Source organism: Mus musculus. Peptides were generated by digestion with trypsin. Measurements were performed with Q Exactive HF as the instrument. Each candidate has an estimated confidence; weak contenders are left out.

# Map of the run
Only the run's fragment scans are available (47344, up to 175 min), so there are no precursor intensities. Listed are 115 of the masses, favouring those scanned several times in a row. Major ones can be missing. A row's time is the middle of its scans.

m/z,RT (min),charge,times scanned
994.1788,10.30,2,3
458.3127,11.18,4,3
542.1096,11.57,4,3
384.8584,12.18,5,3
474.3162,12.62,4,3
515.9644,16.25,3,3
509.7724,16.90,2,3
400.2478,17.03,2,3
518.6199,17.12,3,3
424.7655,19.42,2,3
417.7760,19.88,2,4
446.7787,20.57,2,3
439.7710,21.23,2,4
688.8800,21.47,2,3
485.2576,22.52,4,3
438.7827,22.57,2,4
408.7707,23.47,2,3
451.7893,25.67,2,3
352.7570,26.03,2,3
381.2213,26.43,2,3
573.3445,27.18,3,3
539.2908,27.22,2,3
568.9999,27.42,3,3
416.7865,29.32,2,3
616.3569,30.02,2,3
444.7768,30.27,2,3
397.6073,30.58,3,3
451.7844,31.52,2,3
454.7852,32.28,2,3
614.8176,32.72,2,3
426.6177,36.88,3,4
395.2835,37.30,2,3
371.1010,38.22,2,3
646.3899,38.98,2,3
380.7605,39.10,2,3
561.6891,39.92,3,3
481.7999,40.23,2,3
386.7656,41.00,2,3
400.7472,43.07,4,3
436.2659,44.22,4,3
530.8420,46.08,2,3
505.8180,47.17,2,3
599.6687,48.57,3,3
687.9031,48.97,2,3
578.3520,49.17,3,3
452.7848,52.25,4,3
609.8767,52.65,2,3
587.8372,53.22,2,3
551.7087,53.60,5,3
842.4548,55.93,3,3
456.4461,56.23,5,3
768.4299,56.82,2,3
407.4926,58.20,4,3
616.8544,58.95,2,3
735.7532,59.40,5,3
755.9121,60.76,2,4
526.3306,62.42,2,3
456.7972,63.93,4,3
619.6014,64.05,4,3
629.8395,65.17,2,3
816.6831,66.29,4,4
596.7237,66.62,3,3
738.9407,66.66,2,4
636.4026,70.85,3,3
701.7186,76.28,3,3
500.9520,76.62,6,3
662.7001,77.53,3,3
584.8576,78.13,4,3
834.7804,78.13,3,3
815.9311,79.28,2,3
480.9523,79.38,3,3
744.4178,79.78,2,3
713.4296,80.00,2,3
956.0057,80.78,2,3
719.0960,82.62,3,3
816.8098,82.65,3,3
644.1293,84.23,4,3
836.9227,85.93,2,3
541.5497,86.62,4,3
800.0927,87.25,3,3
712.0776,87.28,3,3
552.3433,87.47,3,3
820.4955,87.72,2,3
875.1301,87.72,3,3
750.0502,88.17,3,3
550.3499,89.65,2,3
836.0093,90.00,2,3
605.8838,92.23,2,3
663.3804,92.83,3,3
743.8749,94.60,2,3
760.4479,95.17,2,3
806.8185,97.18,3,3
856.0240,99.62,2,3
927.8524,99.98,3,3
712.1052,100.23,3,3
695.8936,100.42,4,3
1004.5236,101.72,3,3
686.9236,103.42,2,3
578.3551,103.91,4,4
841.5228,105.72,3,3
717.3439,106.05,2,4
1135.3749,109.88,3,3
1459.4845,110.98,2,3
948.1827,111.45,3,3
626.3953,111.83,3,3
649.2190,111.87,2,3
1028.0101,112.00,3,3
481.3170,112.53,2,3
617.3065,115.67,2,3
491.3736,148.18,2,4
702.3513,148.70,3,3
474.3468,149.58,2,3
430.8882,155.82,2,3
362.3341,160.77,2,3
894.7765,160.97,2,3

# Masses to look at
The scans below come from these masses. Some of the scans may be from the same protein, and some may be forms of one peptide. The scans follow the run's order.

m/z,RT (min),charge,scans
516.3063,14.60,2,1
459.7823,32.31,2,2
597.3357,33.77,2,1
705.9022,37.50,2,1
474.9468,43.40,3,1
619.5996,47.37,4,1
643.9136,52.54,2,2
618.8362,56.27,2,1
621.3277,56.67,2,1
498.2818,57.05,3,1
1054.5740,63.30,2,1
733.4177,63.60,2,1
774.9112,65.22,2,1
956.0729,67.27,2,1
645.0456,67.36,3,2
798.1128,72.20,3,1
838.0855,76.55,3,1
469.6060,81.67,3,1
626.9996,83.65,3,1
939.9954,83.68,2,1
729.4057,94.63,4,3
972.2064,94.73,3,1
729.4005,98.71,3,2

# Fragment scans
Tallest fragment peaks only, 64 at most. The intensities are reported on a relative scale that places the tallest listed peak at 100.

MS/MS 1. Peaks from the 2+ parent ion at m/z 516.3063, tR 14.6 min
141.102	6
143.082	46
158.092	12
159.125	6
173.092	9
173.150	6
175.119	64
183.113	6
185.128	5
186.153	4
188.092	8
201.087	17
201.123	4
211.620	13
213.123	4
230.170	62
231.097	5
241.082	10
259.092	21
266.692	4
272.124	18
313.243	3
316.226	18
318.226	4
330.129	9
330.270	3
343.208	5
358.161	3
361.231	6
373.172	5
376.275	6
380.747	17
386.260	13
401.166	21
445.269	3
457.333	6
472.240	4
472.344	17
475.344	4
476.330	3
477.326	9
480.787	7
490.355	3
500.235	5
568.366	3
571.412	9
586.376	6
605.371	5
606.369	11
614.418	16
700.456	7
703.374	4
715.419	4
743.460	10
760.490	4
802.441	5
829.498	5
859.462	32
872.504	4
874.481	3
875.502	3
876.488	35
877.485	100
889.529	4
Best candidate: AAEEVK(+229.16)R
Est. probability: 0.98
Source protein: Acyl-CoA-binding protein (Dbi, P31786)
Ion assignments:
141.102	6	?
143.082	46	b2
158.092	12	y1-NH3
159.125	6	?
173.092	9	?
173.150	6	?
175.119	64	y1
183.113	6	?
185.128	5	?
186.153	4	?
188.092	8	?
201.087	17	?
201.123	4	?
211.620	13	?
213.123	4	?
230.170	62	intact tag
231.097	5	?
241.082	10	?
259.092	21	?
266.692	4	?
272.124	18	b3
313.243	3	?
316.226	18	?
318.226	4	?
330.129	9	internal-AEE
330.270	3	?
343.208	5	?
358.161	3	internal-EEV
361.231	6	?
373.172	5	a4
376.275	6	?
380.747	17	y4++
386.260	13	?
401.166	21	b4
445.269	3	y5++
457.333	6	?
472.240	4	a5
472.344	17	?
475.344	4	?
476.330	3	?
477.326	9	?
480.787	7	y6++
490.355	3	?
500.235	5	b5
568.366	3	internal-EVK(+229.16)-H2O
571.412	9	?
586.376	6	internal-EVK(+229.16)
605.371	5	?
606.369	11	?
614.418	16	y3-NH3
700.456	7	?
703.374	4	?
715.419	4	internal-EEVK(+229.16)
743.460	10	y4-NH3
760.490	4	y4
802.441	5	?
829.498	5	?
859.462	32	?
872.504	4	y5-NH3
874.481	3	?
875.502	3	?
876.488	35	?
877.485	100	?
889.529	4	y5

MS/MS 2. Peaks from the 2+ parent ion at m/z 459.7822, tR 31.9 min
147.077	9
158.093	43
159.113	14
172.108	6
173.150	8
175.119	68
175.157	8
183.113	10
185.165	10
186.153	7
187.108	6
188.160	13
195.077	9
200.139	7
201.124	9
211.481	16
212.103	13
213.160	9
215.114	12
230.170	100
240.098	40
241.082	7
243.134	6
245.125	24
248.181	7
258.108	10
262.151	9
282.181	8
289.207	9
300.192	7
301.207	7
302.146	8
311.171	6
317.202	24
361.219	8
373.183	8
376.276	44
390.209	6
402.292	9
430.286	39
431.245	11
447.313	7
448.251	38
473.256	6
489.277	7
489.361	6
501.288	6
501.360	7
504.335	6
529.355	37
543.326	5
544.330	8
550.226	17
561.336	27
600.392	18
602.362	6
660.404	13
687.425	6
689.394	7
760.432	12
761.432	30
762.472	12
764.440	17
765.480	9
Best candidate: (+229.16)-SLVASGR
Est. probability: 0.85
Source protein: Thiosulfate sulfurtransferase (rhodanese)-like domain containing 1 (Tstd1, E9PY03)
Ion assignments:
147.077	9	?
158.093	43	y1-NH3
159.113	14	?
172.108	6	?
173.150	8	?
175.119	68	y1
175.157	8	?
183.113	10	?
185.165	10	?
186.153	7	?
187.108	6	?
188.160	13	?
195.077	9	?
200.139	7	?
201.124	9	?
211.481	16	?
212.103	13	?
213.160	9	?
215.114	12	y2-NH3
230.170	100	intact tag
240.098	40	?
241.082	7	?
243.134	6	?
245.125	24	?
248.181	7	?
258.108	10	?
262.151	9	?
282.181	8	?
289.207	9	a1
300.192	7	?
301.207	7	?
302.146	8	y3-NH3
311.171	6	?
317.202	24	b1
361.219	8	?
373.183	8	y4-NH3
376.276	44	?
390.209	6	y4
402.292	9	a2
430.286	39	b2
431.245	11	?
447.313	7	?
448.251	38	?
473.256	6	?
489.277	7	y5
489.361	6	?
501.288	6	?
501.360	7	a3
504.335	6	?
529.355	37	b3
543.326	5	?
544.330	8	?
550.226	17	?
561.336	27	?
600.392	18	b4
602.362	6	y6
660.404	13	?
687.425	6	b5
689.394	7	?
760.432	12	?
761.432	30	?
762.472	12	?
764.440	17	?
765.480	9	?

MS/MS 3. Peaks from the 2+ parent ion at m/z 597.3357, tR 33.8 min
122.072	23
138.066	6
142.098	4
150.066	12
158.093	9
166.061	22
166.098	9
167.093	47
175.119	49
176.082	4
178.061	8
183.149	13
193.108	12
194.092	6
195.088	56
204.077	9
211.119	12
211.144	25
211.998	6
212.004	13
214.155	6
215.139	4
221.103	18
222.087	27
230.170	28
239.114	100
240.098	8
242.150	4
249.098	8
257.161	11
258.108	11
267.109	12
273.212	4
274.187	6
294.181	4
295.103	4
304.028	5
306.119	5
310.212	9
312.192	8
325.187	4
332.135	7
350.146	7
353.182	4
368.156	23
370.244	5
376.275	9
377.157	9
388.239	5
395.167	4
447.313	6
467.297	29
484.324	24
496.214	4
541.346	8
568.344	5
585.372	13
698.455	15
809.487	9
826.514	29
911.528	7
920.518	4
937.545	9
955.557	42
Best candidate: THEQLTPLVR
Est. probability: 0.99
Source protein: Apolipoprotein A-II (Apoa2, Q6LD55)
Ion assignments:
122.072	23	?
138.066	6	?
142.098	4	?
150.066	12	?
158.093	9	y1-NH3
166.061	22	?
166.098	9	?
167.093	47	?
175.119	49	y1
176.082	4	?
178.061	8	?
183.149	13	internal-PL-CO
193.108	12	?
194.092	6	?
195.088	56	?
204.077	9	?
211.119	12	a2
211.144	25	internal-PL
211.998	6	?
212.004	13	?
214.155	6	internal-QL-CO
215.139	4	internal-LT
221.103	18	b2-H2O
222.087	27	?
230.170	28	?
239.114	100	b2
240.098	8	internal-EQ-H2O
242.150	4	internal-QL
249.098	8	internal-HE-H2O
257.161	11	y2-NH3
258.108	11	internal-EQ
267.109	12	internal-HE
273.212	4	?
274.187	6	y2
294.181	4	internal-LTP-H2O
295.103	4	?
304.028	5	?
306.119	5	?
310.212	9	internal-PLV
312.192	8	internal-LTP
325.187	4	?
332.135	7	?
350.146	7	b3-H2O
353.182	4	?
368.156	23	b3
370.244	5	y3-NH3
376.275	9	?
377.157	9	internal-HEQ-H2O
388.239	5	?
395.167	4	internal-HEQ
447.313	6	?
467.297	29	y4-NH3
484.324	24	y4
496.214	4	b4
541.346	8	?
568.344	5	y5-NH3
585.372	13	y5
698.455	15	y6
809.487	9	y7-NH3
826.514	29	y7
911.528	7	?
920.518	4	?
937.545	9	y8-H2O
955.557	42	y8

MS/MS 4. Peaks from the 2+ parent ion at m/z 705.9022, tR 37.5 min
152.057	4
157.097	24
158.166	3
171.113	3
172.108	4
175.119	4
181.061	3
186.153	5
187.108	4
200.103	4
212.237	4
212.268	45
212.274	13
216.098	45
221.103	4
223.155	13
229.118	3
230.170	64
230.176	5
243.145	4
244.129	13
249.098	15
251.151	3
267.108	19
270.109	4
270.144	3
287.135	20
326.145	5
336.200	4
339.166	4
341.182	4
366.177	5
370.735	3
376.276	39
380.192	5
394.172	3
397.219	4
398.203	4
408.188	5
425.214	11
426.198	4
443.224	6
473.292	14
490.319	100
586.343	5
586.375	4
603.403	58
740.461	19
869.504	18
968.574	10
Best candidate: GVSQAVEHINK(+229.16)
Est. probability: 0.99
Source protein: Alpha-enolase (Eno1, P17182)
Ion assignments:
152.057	4	?
157.097	24	b2
158.166	3	?
171.113	3	internal-AV
172.108	4	internal-QA-CO
175.119	4	?
181.061	3	?
186.153	5	?
187.108	4	internal-VS
200.103	4	internal-QA
212.237	4	?
212.268	45	?
212.274	13	?
216.098	45	internal-SQ
221.103	4	?
223.155	13	internal-HI-CO
229.118	3	internal-VE
230.170	64	intact tag
230.176	5	?
243.145	4	?
244.129	13	b3
249.098	15	internal-EH-H2O
251.151	3	internal-HI
267.108	19	internal-EH
270.109	4	?
270.144	3	?
287.135	20	internal-SQA
326.145	5	?
336.200	4	?
339.166	4	?
341.182	4	?
366.177	5	internal-VEH
370.735	3	?
376.276	39	y1
380.192	5	internal-EHI
394.172	3	?
397.219	4	?
398.203	4	?
408.188	5	?
425.214	11	b5-H2O
426.198	4	b5-NH3
443.224	6	b5
473.292	14	y2-NH3
490.319	100	y2
586.343	5	?
586.375	4	y3-NH3
603.403	58	y3
740.461	19	y4
869.504	18	y5
968.574	10	y6

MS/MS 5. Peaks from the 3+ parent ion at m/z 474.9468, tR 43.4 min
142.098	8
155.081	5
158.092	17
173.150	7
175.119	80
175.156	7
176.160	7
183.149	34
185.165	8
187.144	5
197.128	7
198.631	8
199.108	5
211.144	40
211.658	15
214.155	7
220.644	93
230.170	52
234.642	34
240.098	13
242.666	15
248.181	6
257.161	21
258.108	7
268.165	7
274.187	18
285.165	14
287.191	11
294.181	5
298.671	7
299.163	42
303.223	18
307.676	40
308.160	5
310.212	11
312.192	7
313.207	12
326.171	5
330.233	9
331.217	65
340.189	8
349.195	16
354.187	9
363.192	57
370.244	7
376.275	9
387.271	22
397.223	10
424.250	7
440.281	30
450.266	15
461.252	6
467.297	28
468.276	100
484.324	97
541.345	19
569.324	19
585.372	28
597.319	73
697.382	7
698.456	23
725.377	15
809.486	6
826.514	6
Against scan 3, the neutral mass is about 229.16 Da heavier. Shared peaks include that scan's y1, y2, y4, y5, y6 and y7. Moved by the same mass: scan 3's b2 to 468.276, b3 to 597.319, b4 to 725.377.
Best candidate: (+229.16)-THEQLTPLVR
Est. probability: 0.99
Source protein: Apolipoprotein A-II (Apoa2, Q6LD55)
Ion assignments:
142.098	8	?
155.081	5	?
158.092	17	y1-NH3
173.150	7	?
175.119	80	y1
175.156	7	?
176.160	7	?
183.149	34	internal-PL-CO
185.165	8	?
187.144	5	?
197.128	7	?
198.631	8	?
199.108	5	internal-TP
211.144	40	internal-PL
211.658	15	?
214.155	7	?
220.644	93	?
230.170	52	intact tag
234.642	34	b2++
240.098	13	internal-EQ-H2O
242.666	15	y4++
248.181	6	?
257.161	21	y2-NH3
258.108	7	internal-EQ
268.165	7	?
274.187	18	y2
285.165	14	?
287.191	11	?
294.181	5	internal-LTP-H2O
298.671	7	?
299.163	42	b3++
303.223	18	a1
307.676	40	?
308.160	5	?
310.212	11	internal-PLV
312.192	7	internal-LTP
313.207	12	?
326.171	5	?
330.233	9	?
331.217	65	b1
340.189	8	?
349.195	16	?
354.187	9	b4-H2O++
363.192	57	b4++
370.244	7	y3-NH3
376.275	9	?
387.271	22	y3
397.223	10	?
424.250	7	?
440.281	30	a2
450.266	15	b2-H2O
461.252	6	b6-H2O++
467.297	28	y4-NH3
468.276	100	b2
484.324	97	y4
541.345	19	?
569.324	19	a3
585.372	28	y5
597.319	73	b3
697.382	7	a4
698.456	23	y6
725.377	15	b4
809.486	6	y7-NH3
826.514	6	y7

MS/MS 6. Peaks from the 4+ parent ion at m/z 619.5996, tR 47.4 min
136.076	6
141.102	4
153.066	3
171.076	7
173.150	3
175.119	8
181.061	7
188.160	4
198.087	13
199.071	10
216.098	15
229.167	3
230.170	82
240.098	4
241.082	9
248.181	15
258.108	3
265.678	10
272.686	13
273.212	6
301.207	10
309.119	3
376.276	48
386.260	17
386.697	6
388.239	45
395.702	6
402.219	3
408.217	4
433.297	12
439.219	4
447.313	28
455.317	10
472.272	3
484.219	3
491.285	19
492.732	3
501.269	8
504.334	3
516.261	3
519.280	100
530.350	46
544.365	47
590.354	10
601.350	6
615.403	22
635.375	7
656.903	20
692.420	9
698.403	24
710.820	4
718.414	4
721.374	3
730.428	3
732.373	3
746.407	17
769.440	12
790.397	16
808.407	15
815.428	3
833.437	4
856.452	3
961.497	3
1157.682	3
Best candidate: no confident match

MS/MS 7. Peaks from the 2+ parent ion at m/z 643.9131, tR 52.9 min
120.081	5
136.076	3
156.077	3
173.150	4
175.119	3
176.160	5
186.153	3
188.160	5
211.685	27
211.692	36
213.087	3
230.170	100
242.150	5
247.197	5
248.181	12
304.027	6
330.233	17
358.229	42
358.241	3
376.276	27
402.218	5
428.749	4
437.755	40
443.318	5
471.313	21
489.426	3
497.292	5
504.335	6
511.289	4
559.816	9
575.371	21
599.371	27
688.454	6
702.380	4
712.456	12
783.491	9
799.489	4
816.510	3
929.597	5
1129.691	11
Best candidate: (+229.16)-QIQLAQK(+229.16)
Est. probability: 0.99
Source protein: Hepatocyte growth factor-regulated tyrosine kinase substrate (Hgs, Q99LI8)
Ion assignments:
120.081	5	?
136.076	3	?
156.077	3	?
173.150	4	?
175.119	3	?
176.160	5	?
186.153	3	?
188.160	5	?
211.685	27	?
211.692	36	?
213.087	3	?
230.170	100	intact tag
242.150	5	?
247.197	5	?
248.181	12	?
304.027	6	?
330.233	17	a1
358.229	42	b1
358.241	3	?
376.276	27	y1
402.218	5	?
428.749	4	?
437.755	40	?
443.318	5	a2
471.313	21	b2
489.426	3	?
497.292	5	?
504.335	6	y2
511.289	4	?
559.816	9	?
575.371	21	y3
599.371	27	b3
688.454	6	y4
702.380	4	?
712.456	12	b4
783.491	9	b5
799.489	4	y5-NH3
816.510	3	y5
929.597	5	y6
1129.691	11	?

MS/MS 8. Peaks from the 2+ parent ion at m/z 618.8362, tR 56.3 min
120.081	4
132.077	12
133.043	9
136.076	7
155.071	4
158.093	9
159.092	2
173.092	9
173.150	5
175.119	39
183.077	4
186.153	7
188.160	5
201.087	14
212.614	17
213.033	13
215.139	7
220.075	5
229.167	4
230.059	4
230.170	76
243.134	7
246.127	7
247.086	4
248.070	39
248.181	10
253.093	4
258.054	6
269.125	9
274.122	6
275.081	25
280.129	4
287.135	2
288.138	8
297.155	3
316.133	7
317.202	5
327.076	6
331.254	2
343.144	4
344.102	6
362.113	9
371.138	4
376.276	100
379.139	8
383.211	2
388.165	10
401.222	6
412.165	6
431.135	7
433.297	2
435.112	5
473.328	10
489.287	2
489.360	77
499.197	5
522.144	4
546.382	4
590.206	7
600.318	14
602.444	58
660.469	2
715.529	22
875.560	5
Best candidate: SC(+57.02)NC(+57.02)LLLK(+229.16)
Est. probability: 0.99
Source protein: Alpha-enolase (Eno1, P17182)
Ion assignments:
120.081	4	?
132.077	12	?
133.043	9	Imm-C(cam)
136.076	7	?
155.071	4	?
158.093	9	?
159.092	2	?
173.092	9	?
173.150	5	?
175.119	39	?
183.077	4	?
186.153	7	?
188.160	5	?
201.087	14	?
212.614	17	?
213.033	13	?
215.139	7	?
220.075	5	a2
229.167	4	?
230.059	4	b2-H2O
230.170	76	intact tag
243.134	7	?
246.127	7	internal-C(+57.02)L-CO
247.086	4	internal-C(+57.02)N-CO
248.070	39	b2
248.181	10	?
253.093	4	?
258.054	6	?
269.125	9	?
274.122	6	internal-C(+57.02)L
275.081	25	internal-C(+57.02)N
280.129	4	?
287.135	2	?
288.138	8	?
297.155	3	?
316.133	7	?
317.202	5	?
327.076	6	?
331.254	2	?
343.144	4	?
344.102	6	b3-H2O
362.113	9	b3
371.138	4	?
376.276	100	y1
379.139	8	?
383.211	2	?
388.165	10	internal-NC(+57.02)L
401.222	6	?
412.165	6	?
431.135	7	?
433.297	2	?
435.112	5	internal-C(+57.02)NC(+57.02)
473.328	10	?
489.287	2	?
489.360	77	y2
499.197	5	?
522.144	4	b4
546.382	4	?
590.206	7	?
600.318	14	?
602.444	58	y3
660.469	2	?
715.529	22	y4
875.560	5	y5

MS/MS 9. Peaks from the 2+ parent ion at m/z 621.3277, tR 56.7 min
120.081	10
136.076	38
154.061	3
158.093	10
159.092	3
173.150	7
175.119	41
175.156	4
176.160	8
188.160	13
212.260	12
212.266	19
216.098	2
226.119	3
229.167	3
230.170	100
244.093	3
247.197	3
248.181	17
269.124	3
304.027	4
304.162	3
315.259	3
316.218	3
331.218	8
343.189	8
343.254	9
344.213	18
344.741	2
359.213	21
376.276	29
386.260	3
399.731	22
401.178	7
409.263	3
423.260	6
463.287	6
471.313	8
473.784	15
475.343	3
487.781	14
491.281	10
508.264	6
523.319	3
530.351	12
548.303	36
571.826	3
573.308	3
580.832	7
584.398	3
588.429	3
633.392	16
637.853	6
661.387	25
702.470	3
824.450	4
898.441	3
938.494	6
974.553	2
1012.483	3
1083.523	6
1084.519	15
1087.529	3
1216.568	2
Best candidate: (+229.16)-NFGLYNER
Est. probability: 0.99
Source protein: Aspartate aminotransferase, cytoplasmic (Got1, P05201)
Ion assignments:
120.081	10	Imm-F
136.076	38	Imm-Y
154.061	3	?
158.093	10	y1-NH3
159.092	3	?
173.150	7	?
175.119	41	y1
175.156	4	?
176.160	8	?
188.160	13	?
212.260	12	?
212.266	19	?
216.098	2	?
226.119	3	?
229.167	3	?
230.170	100	intact tag
244.093	3	?
247.197	3	?
248.181	17	?
269.124	3	?
304.027	4	?
304.162	3	y2
315.259	3	?
316.218	3	a1
331.218	8	?
343.189	8	?
343.254	9	?
344.213	18	b1
344.741	2	?
359.213	21	?
376.276	29	?
386.260	3	?
399.731	22	?
401.178	7	y3-NH3
409.263	3	?
423.260	6	?
463.287	6	a2
471.313	8	?
473.784	15	?
475.343	3	?
487.781	14	?
491.281	10	b2
508.264	6	?
523.319	3	?
530.351	12	?
548.303	36	b3
571.826	3	?
573.308	3	?
580.832	7	?
584.398	3	?
588.429	3	?
633.392	16	a4
637.853	6	?
661.387	25	b4
702.470	3	?
824.450	4	b5
898.441	3	y7
938.494	6	b6
974.553	2	?
1012.483	3	?
1083.523	6	?
1084.519	15	?
1087.529	3	?
1216.568	2	?

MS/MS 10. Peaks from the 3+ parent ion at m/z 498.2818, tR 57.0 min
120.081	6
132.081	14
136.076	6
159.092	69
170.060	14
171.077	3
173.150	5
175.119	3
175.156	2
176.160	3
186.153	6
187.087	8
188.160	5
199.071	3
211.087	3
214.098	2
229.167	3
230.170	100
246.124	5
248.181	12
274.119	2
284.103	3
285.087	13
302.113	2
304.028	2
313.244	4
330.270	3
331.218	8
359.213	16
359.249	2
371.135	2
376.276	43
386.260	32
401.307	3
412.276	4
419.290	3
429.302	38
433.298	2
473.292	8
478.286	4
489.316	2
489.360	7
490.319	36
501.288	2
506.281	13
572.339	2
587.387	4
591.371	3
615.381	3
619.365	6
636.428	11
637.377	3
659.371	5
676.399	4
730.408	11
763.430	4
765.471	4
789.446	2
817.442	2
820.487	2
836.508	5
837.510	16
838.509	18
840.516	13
Best candidate: AK(+229.16)WDSWNK(+229.16)
Est. probability: 0.99
Source protein: Acyl-CoA-binding protein (Dbi, P31786)
Ion assignments:
120.081	6	?
132.081	14	?
136.076	6	?
159.092	69	Imm-W
170.060	14	?
171.077	3	?
173.150	5	?
175.119	3	?
175.156	2	?
176.160	3	?
186.153	6	?
187.087	8	?
188.160	5	?
199.071	3	?
211.087	3	?
214.098	2	?
229.167	3	?
230.170	100	intact tag
246.124	5	?
248.181	12	?
274.119	2	?
284.103	3	?
285.087	13	?
302.113	2	?
304.028	2	?
313.244	4	?
330.270	3	?
331.218	8	?
359.213	16	?
359.249	2	y1-NH3
371.135	2	?
376.276	43	y1
386.260	32	?
401.307	3	a2
412.276	4	b2-NH3
419.290	3	?
429.302	38	b2
433.298	2	?
473.292	8	y2-NH3
478.286	4	?
489.316	2	?
489.360	7	?
490.319	36	y2
501.288	2	?
506.281	13	?
572.339	2	?
587.387	4	a3
591.371	3	?
615.381	3	b3
619.365	6	?
636.428	11	?
637.377	3	?
659.371	5	y3-NH3
676.399	4	y3
730.408	11	b4
763.430	4	y4
765.471	4	?
789.446	2	a5
817.442	2	b5
820.487	2	?
836.508	5	?
837.510	16	?
838.509	18	?
840.516	13	?

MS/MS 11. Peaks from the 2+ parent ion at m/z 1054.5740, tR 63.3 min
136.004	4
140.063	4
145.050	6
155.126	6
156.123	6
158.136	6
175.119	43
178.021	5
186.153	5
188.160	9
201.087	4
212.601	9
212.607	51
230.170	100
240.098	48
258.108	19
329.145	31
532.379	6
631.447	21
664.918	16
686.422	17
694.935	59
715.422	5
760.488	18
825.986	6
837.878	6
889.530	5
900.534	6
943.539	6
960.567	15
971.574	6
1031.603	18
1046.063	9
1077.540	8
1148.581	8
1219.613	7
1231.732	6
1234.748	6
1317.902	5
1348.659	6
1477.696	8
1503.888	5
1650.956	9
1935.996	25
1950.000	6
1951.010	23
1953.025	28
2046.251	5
Against scan 1, this peptide measures about 1076.54 Da heavier. Shared peaks include scan 1's y1, y4 and y5. Moved by the same mass: that scan's b2 to 1219.613 (b9 here), b3 to 1348.659 (b10 here), b4 to 1477.696 (b11 here).
Best candidate: (+42.01)-SQAEFDK(+229.16)AAEEVK(+229.16)R
Est. probability: 0.99
Source protein: Acyl-CoA-binding protein (Dbi, P31786)
Ion assignments:
136.004	4	?
140.063	4	?
145.050	6	?
155.126	6	?
156.123	6	?
158.136	6	?
175.119	43	y1
178.021	5	?
186.153	5	?
188.160	9	?
201.087	4	internal-AE
212.601	9	?
212.607	51	?
230.170	100	intact tag
240.098	48	b2-H2O
258.108	19	b2
329.145	31	b3
532.379	6	y2
631.447	21	y3
664.918	16	?
686.422	17	y8-NH3++
694.935	59	y8++
715.422	5	internal-EEVK(+229.16)
760.488	18	y4
825.986	6	y10++
837.878	6	?
889.530	5	y5
900.534	6	?
943.539	6	y6-NH3
960.567	15	y6
971.574	6	?
1031.603	18	y7
1046.063	9	prec-NH3++
1077.540	8	b7
1148.581	8	b8
1219.613	7	b9
1231.732	6	?
1234.748	6	?
1317.902	5	?
1348.659	6	b10
1477.696	8	b11
1503.888	5	y9
1650.956	9	y10
1935.996	25	?
1950.000	6	?
1951.010	23	?
1953.025	28	?
2046.251	5	?

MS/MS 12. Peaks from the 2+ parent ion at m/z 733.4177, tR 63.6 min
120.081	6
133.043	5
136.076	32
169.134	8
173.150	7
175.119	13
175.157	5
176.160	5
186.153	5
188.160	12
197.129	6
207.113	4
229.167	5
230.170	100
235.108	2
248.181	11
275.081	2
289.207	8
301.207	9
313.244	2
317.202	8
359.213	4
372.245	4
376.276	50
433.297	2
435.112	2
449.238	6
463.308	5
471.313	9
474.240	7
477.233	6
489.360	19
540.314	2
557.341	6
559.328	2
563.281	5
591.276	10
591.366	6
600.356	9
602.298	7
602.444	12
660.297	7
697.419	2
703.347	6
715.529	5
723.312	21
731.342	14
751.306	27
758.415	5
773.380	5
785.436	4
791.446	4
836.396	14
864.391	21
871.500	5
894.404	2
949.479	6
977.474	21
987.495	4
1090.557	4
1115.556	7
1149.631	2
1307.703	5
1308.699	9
Relative to scan 8, this peptide measures about 229.16 Da heavier. The peaks in common include that scan's y1, y2, y3 and y4. Moved by the same mass: scan 8's b2 to 477.233, b3 to 591.276, b4 to 751.306.
Best candidate: (+229.16)-SC(+57.02)NC(+57.02)LLLK(+229.16)
Est. probability: 0.99
Source protein: Alpha-enolase (Eno1, P17182)
Ion assignments:
120.081	6	?
133.043	5	Imm-C(cam)
136.076	32	?
169.134	8	?
173.150	7	?
175.119	13	?
175.157	5	?
176.160	5	?
186.153	5	?
188.160	12	?
197.129	6	?
207.113	4	?
229.167	5	?
230.170	100	intact tag
235.108	2	?
248.181	11	?
275.081	2	?
289.207	8	a1
301.207	9	?
313.244	2	?
317.202	8	b1
359.213	4	?
372.245	4	?
376.276	50	y1
433.297	2	?
435.112	2	internal-C(+57.02)NC(+57.02)
449.238	6	a2
463.308	5	?
471.313	9	?
474.240	7	?
477.233	6	b2
489.360	19	y2
540.314	2	?
557.341	6	?
559.328	2	?
563.281	5	a3
591.276	10	b3
591.366	6	?
600.356	9	?
602.298	7	?
602.444	12	y3
660.297	7	?
697.419	2	?
703.347	6	?
715.529	5	y4
723.312	21	a4
731.342	14	?
751.306	27	b4
758.415	5	?
773.380	5	?
785.436	4	?
791.446	4	?
836.396	14	a5
864.391	21	b5
871.500	5	?
894.404	2	?
949.479	6	a6
977.474	21	b6
987.495	4	?
1090.557	4	b7
1115.556	7	?
1149.631	2	y7
1307.703	5	?
1308.699	9	?

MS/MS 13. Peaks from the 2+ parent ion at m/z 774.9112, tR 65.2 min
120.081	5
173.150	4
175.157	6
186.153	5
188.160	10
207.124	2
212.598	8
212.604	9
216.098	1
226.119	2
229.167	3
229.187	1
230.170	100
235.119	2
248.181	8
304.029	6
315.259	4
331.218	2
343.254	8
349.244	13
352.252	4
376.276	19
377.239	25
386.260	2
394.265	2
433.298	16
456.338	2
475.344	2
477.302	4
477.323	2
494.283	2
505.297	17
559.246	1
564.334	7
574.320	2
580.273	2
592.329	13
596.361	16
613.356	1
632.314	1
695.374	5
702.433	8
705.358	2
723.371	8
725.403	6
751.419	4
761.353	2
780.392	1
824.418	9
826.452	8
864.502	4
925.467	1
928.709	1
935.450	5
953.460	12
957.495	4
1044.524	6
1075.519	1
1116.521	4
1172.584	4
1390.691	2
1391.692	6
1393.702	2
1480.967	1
Best candidate: (+229.16)-FQSMTEYGK(+229.16)
Est. probability: 0.99
Source protein: Apolipoprotein A-II (Apoa2, Q6LD55)
Ion assignments:
120.081	5	Imm-F
173.150	4	?
175.157	6	?
186.153	5	?
188.160	10	?
207.124	2	?
212.598	8	?
212.604	9	?
216.098	1	internal-QS
226.119	2	?
229.167	3	?
229.187	1	?
230.170	100	intact tag
235.119	2	?
248.181	8	?
304.029	6	?
315.259	4	?
331.218	2	?
343.254	8	?
349.244	13	a1
352.252	4	?
376.276	19	y1
377.239	25	b1
386.260	2	?
394.265	2	?
433.298	16	y2
456.338	2	?
475.344	2	?
477.302	4	a2
477.323	2	?
494.283	2	?
505.297	17	b2
559.246	1	?
564.334	7	a3
574.320	2	b3-H2O
580.273	2	?
592.329	13	b3
596.361	16	y3
613.356	1	?
632.314	1	?
695.374	5	a4
702.433	8	?
705.358	2	b4-H2O
723.371	8	b4
725.403	6	y4
751.419	4	?
761.353	2	?
780.392	1	?
824.418	9	b5
826.452	8	y5
864.502	4	?
925.467	1	a6
928.709	1	?
935.450	5	b6-H2O
953.460	12	b6
957.495	4	y6
1044.524	6	y7
1075.519	1	?
1116.521	4	b7
1172.584	4	y8
1390.691	2	?
1391.692	6	?
1393.702	2	?
1480.967	1	?

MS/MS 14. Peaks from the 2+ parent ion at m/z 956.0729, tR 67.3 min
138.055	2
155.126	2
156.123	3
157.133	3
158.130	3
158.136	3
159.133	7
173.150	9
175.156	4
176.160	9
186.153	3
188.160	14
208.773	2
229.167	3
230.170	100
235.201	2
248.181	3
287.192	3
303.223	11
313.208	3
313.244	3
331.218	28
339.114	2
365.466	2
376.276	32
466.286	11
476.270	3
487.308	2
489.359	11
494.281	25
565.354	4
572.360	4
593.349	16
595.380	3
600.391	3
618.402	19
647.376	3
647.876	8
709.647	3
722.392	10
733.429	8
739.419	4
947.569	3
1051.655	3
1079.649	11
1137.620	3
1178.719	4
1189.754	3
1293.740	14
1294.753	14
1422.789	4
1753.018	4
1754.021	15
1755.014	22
Best candidate: (+229.16)-TYVEK(+229.16)VDELK(+229.16)
Est. probability: 0.99
Source protein: Acyl-CoA-binding protein (Dbi, P31786)
Ion assignments:
138.055	2	?
155.126	2	?
156.123	3	?
157.133	3	?
158.130	3	?
158.136	3	?
159.133	7	?
173.150	9	?
175.156	4	?
176.160	9	?
186.153	3	?
188.160	14	?
208.773	2	?
229.167	3	?
230.170	100	intact tag
235.201	2	?
248.181	3	?
287.192	3	?
303.223	11	a1
313.208	3	?
313.244	3	?
331.218	28	b1
339.114	2	?
365.466	2	?
376.276	32	y1
466.286	11	a2
476.270	3	b2-H2O
487.308	2	internal-EK(+229.16)
489.359	11	y2
494.281	25	b2
565.354	4	a3
572.360	4	internal-K(+229.16)VD
593.349	16	b3
595.380	3	y6++
600.391	3	y3-H2O
618.402	19	y3
647.376	3	b7++
647.876	8	?
709.647	3	?
722.392	10	b4
733.429	8	y4
739.419	4	?
947.569	3	prec-NH3++
1051.655	3	a5
1079.649	11	b5
1137.620	3	?
1178.719	4	b6
1189.754	3	y6
1293.740	14	b7
1294.753	14	b7 iso1
1422.789	4	b8
1753.018	4	?
1754.021	15	?
1755.014	22	?

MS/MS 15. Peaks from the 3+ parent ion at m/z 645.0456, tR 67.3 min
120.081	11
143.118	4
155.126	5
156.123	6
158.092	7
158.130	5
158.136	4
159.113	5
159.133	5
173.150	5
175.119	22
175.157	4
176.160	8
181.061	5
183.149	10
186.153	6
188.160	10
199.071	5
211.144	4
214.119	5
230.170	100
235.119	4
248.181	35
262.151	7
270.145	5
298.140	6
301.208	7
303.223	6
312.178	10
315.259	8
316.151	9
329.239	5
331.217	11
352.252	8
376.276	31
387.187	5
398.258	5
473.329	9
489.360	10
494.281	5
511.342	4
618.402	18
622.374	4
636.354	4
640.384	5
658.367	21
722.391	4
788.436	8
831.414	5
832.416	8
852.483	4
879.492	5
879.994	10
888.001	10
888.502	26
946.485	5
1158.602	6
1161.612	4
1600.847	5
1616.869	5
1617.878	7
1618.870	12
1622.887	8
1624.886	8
Best candidate: (+229.16)-TYVEK(+229.16)VDELK(+229.16) plus a sodium ion in place of a proton (+21.982 Da), site not determined
Est. probability: 0.40
Source protein: Acyl-CoA-binding protein (Dbi, P31786), if the peptide is right
Ion assignments:
120.081	11	?
143.118	4	?
155.126	5	?
156.123	6	?
158.092	7	?
158.130	5	?
158.136	4	?
159.113	5	?
159.133	5	?
173.150	5	?
175.119	22	?
175.157	4	?
176.160	8	?
181.061	5	?
183.149	10	?
186.153	6	?
188.160	10	?
199.071	5	?
211.144	4	?
214.119	5	?
230.170	100	intact tag
235.119	4	?
248.181	35	?
262.151	7	?
270.145	5	?
298.140	6	?
301.208	7	?
303.223	6	a1
312.178	10	?
315.259	8	?
316.151	9	?
329.239	5	?
331.217	11	b1
352.252	8	?
376.276	31	y1
387.187	5	?
398.258	5	?
473.329	9	?
489.360	10	y2
494.281	5	b2
511.342	4	?
618.402	18	?
622.374	4	y3-H2O
636.354	4	?
640.384	5	y3
658.367	21	?
722.391	4	b4
788.436	8	?
831.414	5	?
832.416	8	?
852.483	4	?
879.492	5	?
879.994	10	?
888.001	10	?
888.502	26	?
946.485	5	?
1158.602	6	?
1161.612	4	?
1600.847	5	?
1616.869	5	?
1617.878	7	?
1618.870	12	?
1622.887	8	?
1624.886	8	?

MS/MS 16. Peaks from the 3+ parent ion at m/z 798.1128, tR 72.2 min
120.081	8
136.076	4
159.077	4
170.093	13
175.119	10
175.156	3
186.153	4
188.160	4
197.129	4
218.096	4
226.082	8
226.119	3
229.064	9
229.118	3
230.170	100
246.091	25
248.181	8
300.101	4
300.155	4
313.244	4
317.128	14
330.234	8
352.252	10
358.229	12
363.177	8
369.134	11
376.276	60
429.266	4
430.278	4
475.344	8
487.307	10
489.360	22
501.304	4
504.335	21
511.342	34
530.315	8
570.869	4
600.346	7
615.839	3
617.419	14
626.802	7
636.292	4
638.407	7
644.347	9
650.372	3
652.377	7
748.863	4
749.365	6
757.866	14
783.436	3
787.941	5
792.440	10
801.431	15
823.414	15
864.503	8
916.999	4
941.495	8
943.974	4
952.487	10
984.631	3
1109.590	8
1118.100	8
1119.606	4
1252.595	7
Best candidate: (+229.16)-QATVGDVNTDRPGLLDLK(+229.16), carrying a sodium ion in place of a proton (+21.982 Da) at an undetermined site
Est. probability: 0.40
Source protein: Acyl-CoA-binding protein (Dbi, P31786), if the peptide is right
Ion assignments:
120.081	8	?
136.076	4	?
159.077	4	?
170.093	13	?
175.119	10	?
175.156	3	?
186.153	4	?
188.160	4	?
197.129	4	?
218.096	4	?
226.082	8	?
226.119	3	?
229.064	9	?
229.118	3	?
230.170	100	intact tag
246.091	25	?
248.181	8	?
300.101	4	?
300.155	4	?
313.244	4	?
317.128	14	?
330.234	8	a1
352.252	10	?
358.229	12	b1
363.177	8	?
369.134	11	?
376.276	60	y1
429.266	4	b2
430.278	4	?
475.344	8	?
487.307	10	?
489.360	22	y2
501.304	4	?
504.335	21	?
511.342	34	?
530.315	8	b3
570.869	4	y8++
600.346	7	?
615.839	3	?
617.419	14	?
626.802	7	?
636.292	4	?
638.407	7	?
644.347	9	?
650.372	3	?
652.377	7	?
748.863	4	?
749.365	6	?
757.866	14	?
783.436	3	?
787.941	5	?
792.440	10	prec-NH3+++
801.431	15	?
823.414	15	b6
864.503	8	?
916.999	4	?
941.495	8	?
943.974	4	b16-NH3++
952.487	10	b16++
984.631	3	y7
1109.590	8	?
1118.100	8	?
1119.606	4	?
1252.595	7	b10

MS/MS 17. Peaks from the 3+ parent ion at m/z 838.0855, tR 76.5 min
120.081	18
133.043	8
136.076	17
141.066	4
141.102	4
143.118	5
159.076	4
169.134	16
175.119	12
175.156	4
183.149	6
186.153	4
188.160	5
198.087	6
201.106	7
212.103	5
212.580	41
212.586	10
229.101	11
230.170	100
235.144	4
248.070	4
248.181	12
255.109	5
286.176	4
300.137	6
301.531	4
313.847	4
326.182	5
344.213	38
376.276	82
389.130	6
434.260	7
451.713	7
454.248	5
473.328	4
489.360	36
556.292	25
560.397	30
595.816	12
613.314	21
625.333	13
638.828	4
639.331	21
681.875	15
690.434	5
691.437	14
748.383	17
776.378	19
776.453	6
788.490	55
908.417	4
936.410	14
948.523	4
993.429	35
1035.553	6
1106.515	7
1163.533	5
Best candidate: (+229.16)-NPDGYC(+57.02)GLGGTGVSC(+57.02)PMAIK(+229.16)
Est. probability: 0.99
Source protein: Mitochondrial peptide methionine sulfoxide reductase (Msra, Q9D6Y7)
Ion assignments:
120.081	18	?
133.043	8	Imm-C(cam)
136.076	17	Imm-Y
141.066	4	internal-GT-H2O
141.102	4	?
143.118	5	?
159.076	4	internal-GT
169.134	16	?
175.119	12	?
175.156	4	?
183.149	6	?
186.153	4	?
188.160	5	?
198.087	6	?
201.106	7	internal-PM-CO
212.103	5	?
212.580	41	?
212.586	10	?
229.101	11	internal-PM
230.170	100	intact tag
235.144	4	?
248.070	4	internal-SC(+57.02)
248.181	12	?
255.109	5	?
286.176	4	?
300.137	6	internal-PMA
301.531	4	?
313.847	4	?
326.182	5	?
344.213	38	b1
376.276	82	y1
389.130	6	internal-C(+57.02)PM
434.260	7	?
451.713	7	?
454.248	5	?
473.328	4	?
489.360	36	y2
556.292	25	b3
560.397	30	y3
595.816	12	?
613.314	21	b4
625.333	13	?
638.828	4	?
639.331	21	?
681.875	15	?
690.434	5	?
691.437	14	y4
748.383	17	a5
776.378	19	b5
776.453	6	?
788.490	55	y5
908.417	4	a6
936.410	14	b6
948.523	4	y6
993.429	35	b7
1035.553	6	y7
1106.515	7	b8
1163.533	5	b9

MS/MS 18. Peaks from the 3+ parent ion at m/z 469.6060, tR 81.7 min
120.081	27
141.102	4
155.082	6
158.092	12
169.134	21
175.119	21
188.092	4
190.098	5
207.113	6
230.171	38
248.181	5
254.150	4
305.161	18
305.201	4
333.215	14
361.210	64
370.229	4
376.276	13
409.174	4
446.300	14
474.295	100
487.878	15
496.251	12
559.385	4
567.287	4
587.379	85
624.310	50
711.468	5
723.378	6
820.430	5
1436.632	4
Best candidate: (+229.16)-MILPVGASSFR
Est. probability: 0.99
Source protein: Alpha-enolase (Eno1, P17182)
Ion assignments:
120.081	27	Imm-F
141.102	4	?
155.082	6	?
158.092	12	y1-NH3
169.134	21	?
175.119	21	y1
188.092	4	?
190.098	5	?
207.113	6	?
230.171	38	intact tag
248.181	5	?
254.150	4	internal-PVG
305.161	18	y2-NH3
305.201	4	?
333.215	14	a1
361.210	64	b1
370.229	4	?
376.276	13	?
409.174	4	?
446.300	14	a2
474.295	100	b2
487.878	15	?
496.251	12	y4
559.385	4	a3
567.287	4	y5
587.379	85	b3
624.310	50	y6
711.468	5	?
723.378	6	y7
820.430	5	y8
1436.632	4	?

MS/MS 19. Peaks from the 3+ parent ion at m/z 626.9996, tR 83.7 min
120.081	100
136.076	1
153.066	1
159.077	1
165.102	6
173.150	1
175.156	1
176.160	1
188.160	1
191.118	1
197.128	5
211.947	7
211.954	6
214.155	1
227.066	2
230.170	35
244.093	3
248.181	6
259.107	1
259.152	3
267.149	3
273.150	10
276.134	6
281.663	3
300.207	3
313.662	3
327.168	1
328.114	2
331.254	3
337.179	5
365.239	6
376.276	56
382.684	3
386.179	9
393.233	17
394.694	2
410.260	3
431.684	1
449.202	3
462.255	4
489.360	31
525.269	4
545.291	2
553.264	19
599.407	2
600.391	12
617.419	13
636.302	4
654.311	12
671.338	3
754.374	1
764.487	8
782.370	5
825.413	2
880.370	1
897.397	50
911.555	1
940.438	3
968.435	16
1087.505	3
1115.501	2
Best candidate: (+229.16)-YC(+57.02)TQDAFFQIK(+229.16)
Est. probability: 0.99
Source protein: Delta(3,5)-Delta(2,4)-dienoyl-CoA isomerase, mitochondrial (Ech1, O35459)
Ion assignments:
120.081	100	Imm-F
136.076	1	Imm-Y
153.066	1	?
159.077	1	?
165.102	6	?
173.150	1	?
175.156	1	?
176.160	1	?
188.160	1	?
191.118	1	?
197.128	5	?
211.947	7	?
211.954	6	?
214.155	1	?
227.066	2	?
230.170	35	intact tag
244.093	3	internal-QD
248.181	6	?
259.107	1	?
259.152	3	?
267.149	3	?
273.150	10	?
276.134	6	internal-FQ
281.663	3	?
300.207	3	?
313.662	3	?
327.168	1	?
328.114	2	?
331.254	3	?
337.179	5	?
365.239	6	a1
376.276	56	y1
382.684	3	?
386.179	9	?
393.233	17	b1
394.694	2	?
410.260	3	?
431.684	1	?
449.202	3	?
462.255	4	?
489.360	31	y2
525.269	4	a2
545.291	2	?
553.264	19	b2
599.407	2	y3-H2O
600.391	12	y3-NH3
617.419	13	y3
636.302	4	b3-H2O
654.311	12	b3
671.338	3	?
754.374	1	a4
764.487	8	y4
782.370	5	b4
825.413	2	?
880.370	1	b5-NH3
897.397	50	b5
911.555	1	y5
940.438	3	a6
968.435	16	b6
1087.505	3	a7
1115.501	2	b7

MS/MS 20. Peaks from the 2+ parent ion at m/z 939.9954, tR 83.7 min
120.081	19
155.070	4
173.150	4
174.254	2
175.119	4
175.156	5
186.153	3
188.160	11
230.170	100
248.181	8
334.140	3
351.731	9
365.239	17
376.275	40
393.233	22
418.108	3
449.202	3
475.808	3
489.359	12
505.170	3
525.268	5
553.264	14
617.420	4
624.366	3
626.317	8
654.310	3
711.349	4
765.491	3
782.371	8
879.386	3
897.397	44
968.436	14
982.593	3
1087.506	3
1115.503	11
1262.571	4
The same neutral mass as scan 19, in a different charge state and at about the same time. The peaks in common include scan 19's b3, b4, b5, b6, b7, y1, y2 and y3.
Best candidate: (+229.16)-YC(+57.02)TQDAFFQIK(+229.16)
Est. probability: 0.99
Source protein: Delta(3,5)-Delta(2,4)-dienoyl-CoA isomerase, mitochondrial (Ech1, O35459)
Ion assignments:
120.081	19	Imm-F
155.070	4	?
173.150	4	?
174.254	2	?
175.119	4	?
175.156	5	?
186.153	3	?
188.160	11	?
230.170	100	intact tag
248.181	8	?
334.140	3	internal-DAF
351.731	9	?
365.239	17	a1
376.275	40	y1
393.233	22	b1
418.108	3	?
449.202	3	?
475.808	3	?
489.359	12	y2
505.170	3	internal-C(+57.02)TQD
525.268	5	a2
553.264	14	b2
617.420	4	y3
624.366	3	?
626.317	8	a3
654.310	3	b3
711.349	4	?
765.491	3	?
782.371	8	b4
879.386	3	b5-H2O
897.397	44	b5
968.436	14	b6
982.593	3	y6
1087.506	3	a7
1115.503	11	b7
1262.571	4	b8

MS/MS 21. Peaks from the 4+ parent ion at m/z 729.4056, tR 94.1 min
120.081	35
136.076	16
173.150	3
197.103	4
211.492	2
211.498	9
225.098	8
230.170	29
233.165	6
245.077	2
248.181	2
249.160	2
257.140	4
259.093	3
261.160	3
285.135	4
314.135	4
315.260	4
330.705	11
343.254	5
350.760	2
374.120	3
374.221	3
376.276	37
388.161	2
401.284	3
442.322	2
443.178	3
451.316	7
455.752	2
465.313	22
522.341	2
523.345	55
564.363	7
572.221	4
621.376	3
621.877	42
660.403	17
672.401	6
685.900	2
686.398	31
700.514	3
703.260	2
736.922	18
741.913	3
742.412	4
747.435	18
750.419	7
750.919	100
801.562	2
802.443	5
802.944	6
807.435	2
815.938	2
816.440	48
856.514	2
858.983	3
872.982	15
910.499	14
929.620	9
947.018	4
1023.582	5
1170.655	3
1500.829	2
Best candidate: (+229.16)-LK(+229.16)TQPTDEEMLFIYSHFK(+229.16)
Est. probability: 0.99
Source protein: Acyl-CoA-binding protein (Dbi, P31786)
Ion assignments:
120.081	35	Imm-F
136.076	16	Imm-Y
173.150	3	?
197.103	4	internal-SH-CO
211.492	2	?
211.498	9	?
225.098	8	internal-SH
230.170	29	intact tag
233.165	6	internal-LF-CO
245.077	2	internal-DE
248.181	2	?
249.160	2	?
257.140	4	internal-HF-CO
259.093	3	internal-EE
261.160	3	internal-LF
285.135	4	internal-HF
314.135	4	internal-PTD
315.260	4	a1
330.705	11	y3++
343.254	5	b1
350.760	2	b2++
374.120	3	internal-DEE
374.221	3	y4++
376.276	37	y1
388.161	2	internal-YSH
401.284	3	b3++
442.322	2	?
443.178	3	internal-PTDE
451.316	7	?
455.752	2	y5++
465.313	22	b4++
522.341	2	?
523.345	55	y2
564.363	7	b6++
572.221	4	internal-PTDEE
621.376	3	?
621.877	42	b7++
660.403	17	y3
672.401	6	?
685.900	2	?
686.398	31	b8++
700.514	3	b2
703.260	2	internal-PTDEEM
736.922	18	?
741.913	3	b9-H2O++
742.412	4	b9-NH3++
747.435	18	y4
750.419	7	?
750.919	100	b9++
801.562	2	b3
802.443	5	?
802.944	6	?
807.435	2	b10-H2O++
815.938	2	?
816.440	48	b10++
856.514	2	?
858.983	3	?
872.982	15	b11++
910.499	14	y5
929.620	9	b4
947.018	4	?
1023.582	5	y6
1170.655	3	y7
1500.829	2	b9

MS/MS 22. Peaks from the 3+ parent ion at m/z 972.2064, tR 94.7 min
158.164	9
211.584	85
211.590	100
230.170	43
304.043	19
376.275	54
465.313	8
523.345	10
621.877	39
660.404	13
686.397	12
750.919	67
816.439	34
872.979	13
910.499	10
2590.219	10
Same neutral mass as scan 21, at another charge. Shared peaks include that scan's b8++, b9++, b10++, b11++, y1, y2, y3 and y5.
Best candidate: (+229.16)-LK(+229.16)TQPTDEEMLFIYSHFK(+229.16)
Est. probability: 0.99
Source protein: Acyl-CoA-binding protein (Dbi, P31786)
Ion assignments:
158.164	9	?
211.584	85	?
211.590	100	?
230.170	43	intact tag
304.043	19	?
376.275	54	y1
465.313	8	b4++
523.345	10	y2
621.877	39	b7++
660.404	13	y3
686.397	12	b8++
750.919	67	b9++
816.439	34	b10++
872.979	13	b11++
910.499	10	y5
2590.219	10	?

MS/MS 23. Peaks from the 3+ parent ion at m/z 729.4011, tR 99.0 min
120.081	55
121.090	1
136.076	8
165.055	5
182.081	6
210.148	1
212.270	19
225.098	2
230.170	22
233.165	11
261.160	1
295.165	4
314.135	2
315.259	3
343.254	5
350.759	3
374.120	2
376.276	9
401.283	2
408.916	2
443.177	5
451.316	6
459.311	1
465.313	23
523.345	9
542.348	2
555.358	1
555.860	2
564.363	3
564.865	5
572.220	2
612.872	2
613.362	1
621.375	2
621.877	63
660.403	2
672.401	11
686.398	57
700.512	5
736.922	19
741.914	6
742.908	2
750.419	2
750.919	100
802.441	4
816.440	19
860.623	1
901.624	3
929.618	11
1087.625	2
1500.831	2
Compared with scan 21, the neutral mass is about 728.41 Da lighter. Recurring here: that scan's b4, b4++, b6++, b7++, b8++, b9, b9++ and b10++. Shifted by that mass: that scan's y5 to 182.081 (y1 here), y6 to 295.165 (y2 here).
Best candidate: (+229.16)-LK(+229.16)TQPTDEEMLFIY
Est. probability: 0.99
Source protein: Acyl-CoA-binding protein (Dbi, P31786)
Ion assignments:
120.081	55	Imm-F
121.090	1	?
136.076	8	Imm-Y
165.055	5	?
182.081	6	y1
210.148	1	?
212.270	19	?
225.098	2	?
230.170	22	intact tag
233.165	11	internal-LF-CO
261.160	1	internal-LF
295.165	4	y2
314.135	2	internal-PTD
315.259	3	a1
343.254	5	b1
350.759	3	b2++
374.120	2	internal-DEE
376.276	9	?
401.283	2	b3++
408.916	2	?
443.177	5	internal-PTDE
451.316	6	?
459.311	1	internal-K(+229.16)T
465.313	23	b4++
523.345	9	?
542.348	2	?
555.358	1	b6-H2O++
555.860	2	b6-H2O++ iso1
564.363	3	b6++
564.865	5	?
572.220	2	internal-PTDEE
612.872	2	b7-H2O++
613.362	1	b7-NH3++
621.375	2	?
621.877	63	b7++
660.403	2	?
672.401	11	?
686.398	57	b8++
700.512	5	b2
736.922	19	?
741.914	6	b9-H2O++
742.908	2	?
750.419	2	?
750.919	100	b9++
802.441	4	?
816.440	19	b10++
860.623	1	?
901.624	3	a4
929.618	11	b4
1087.625	2	?
1500.831	2	b9

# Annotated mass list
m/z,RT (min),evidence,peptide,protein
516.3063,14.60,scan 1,AAEEVK(+229.16)R,Dbi
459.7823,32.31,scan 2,(+229.16)-SLVASGR,Tstd1
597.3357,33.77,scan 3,THEQLTPLVR,Apoa2
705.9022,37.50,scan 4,GVSQAVEHINK(+229.16),Eno1
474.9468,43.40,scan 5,(+229.16)-THEQLTPLVR,Apoa2
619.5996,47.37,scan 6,unassigned,-
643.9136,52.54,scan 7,(+229.16)-QIQLAQK(+229.16),Hgs
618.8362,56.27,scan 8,SC(+57.02)NC(+57.02)LLLK(+229.16),Eno1
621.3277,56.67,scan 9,(+229.16)-NFGLYNER,Got1
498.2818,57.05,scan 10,AK(+229.16)WDSWNK(+229.16),Dbi
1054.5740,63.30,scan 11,(+42.01)-SQAEFDK(+229.16)AAEEVK(+229.16)R,Dbi
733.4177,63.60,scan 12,(+229.16)-SC(+57.02)NC(+57.02)LLLK(+229.16),Eno1
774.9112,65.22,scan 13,(+229.16)-FQSMTEYGK(+229.16),Apoa2
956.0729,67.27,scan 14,(+229.16)-TYVEK(+229.16)VDELK(+229.16),Dbi
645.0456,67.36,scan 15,(+229.16)-TYVEK(+229.16)VDELK(+229.16) + a sodium ion in place of a proton (+21.982 Da) (site open) (only a guess),"Dbi, if the peptide is right"
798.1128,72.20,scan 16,(+229.16)-QATVGDVNTDRPGLLDLK(+229.16) with a sodium ion in place of a proton (+21.982 Da); the site is not settled (only a guess),"Dbi, if the peptide is right"
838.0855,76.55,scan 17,(+229.16)-NPDGYC(+57.02)GLGGTGVSC(+57.02)PMAIK(+229.16),Msra
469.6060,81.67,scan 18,(+229.16)-MILPVGASSFR,Eno1
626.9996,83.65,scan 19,(+229.16)-YC(+57.02)TQDAFFQIK(+229.16),Ech1
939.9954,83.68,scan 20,(+229.16)-YC(+57.02)TQDAFFQIK(+229.16),Ech1
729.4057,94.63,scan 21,(+229.16)-LK(+229.16)TQPTDEEMLFIYSHFK(+229.16),Dbi
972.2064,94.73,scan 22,(+229.16)-LK(+229.16)TQPTDEEMLFIYSHFK(+229.16),Dbi
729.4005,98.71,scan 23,(+229.16)-LK(+229.16)TQPTDEEMLFIY,Dbi

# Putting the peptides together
- Scans 1, 10, 11, 14, 21, 22 and 23: 6 peptides of Acyl-CoA-binding protein (Dbi, P31786). These scans cover residues 2-33, 54-61 and 73-82 of its 87 residues. Scans 15 and 16 may belong here too.
- Scans 3, 5 and 13: 2 peptides of Apolipoprotein A-II (Apoa2, Q6LD55). These scans cover residues 38-46 and 68-77 of its 102 residues.
- Scans 4, 8, 12 and 18: 3 peptides of Alpha-enolase (Eno1, P17182). These scans cover residues 61-71, 169-179 and 336-343 of its 434 residues.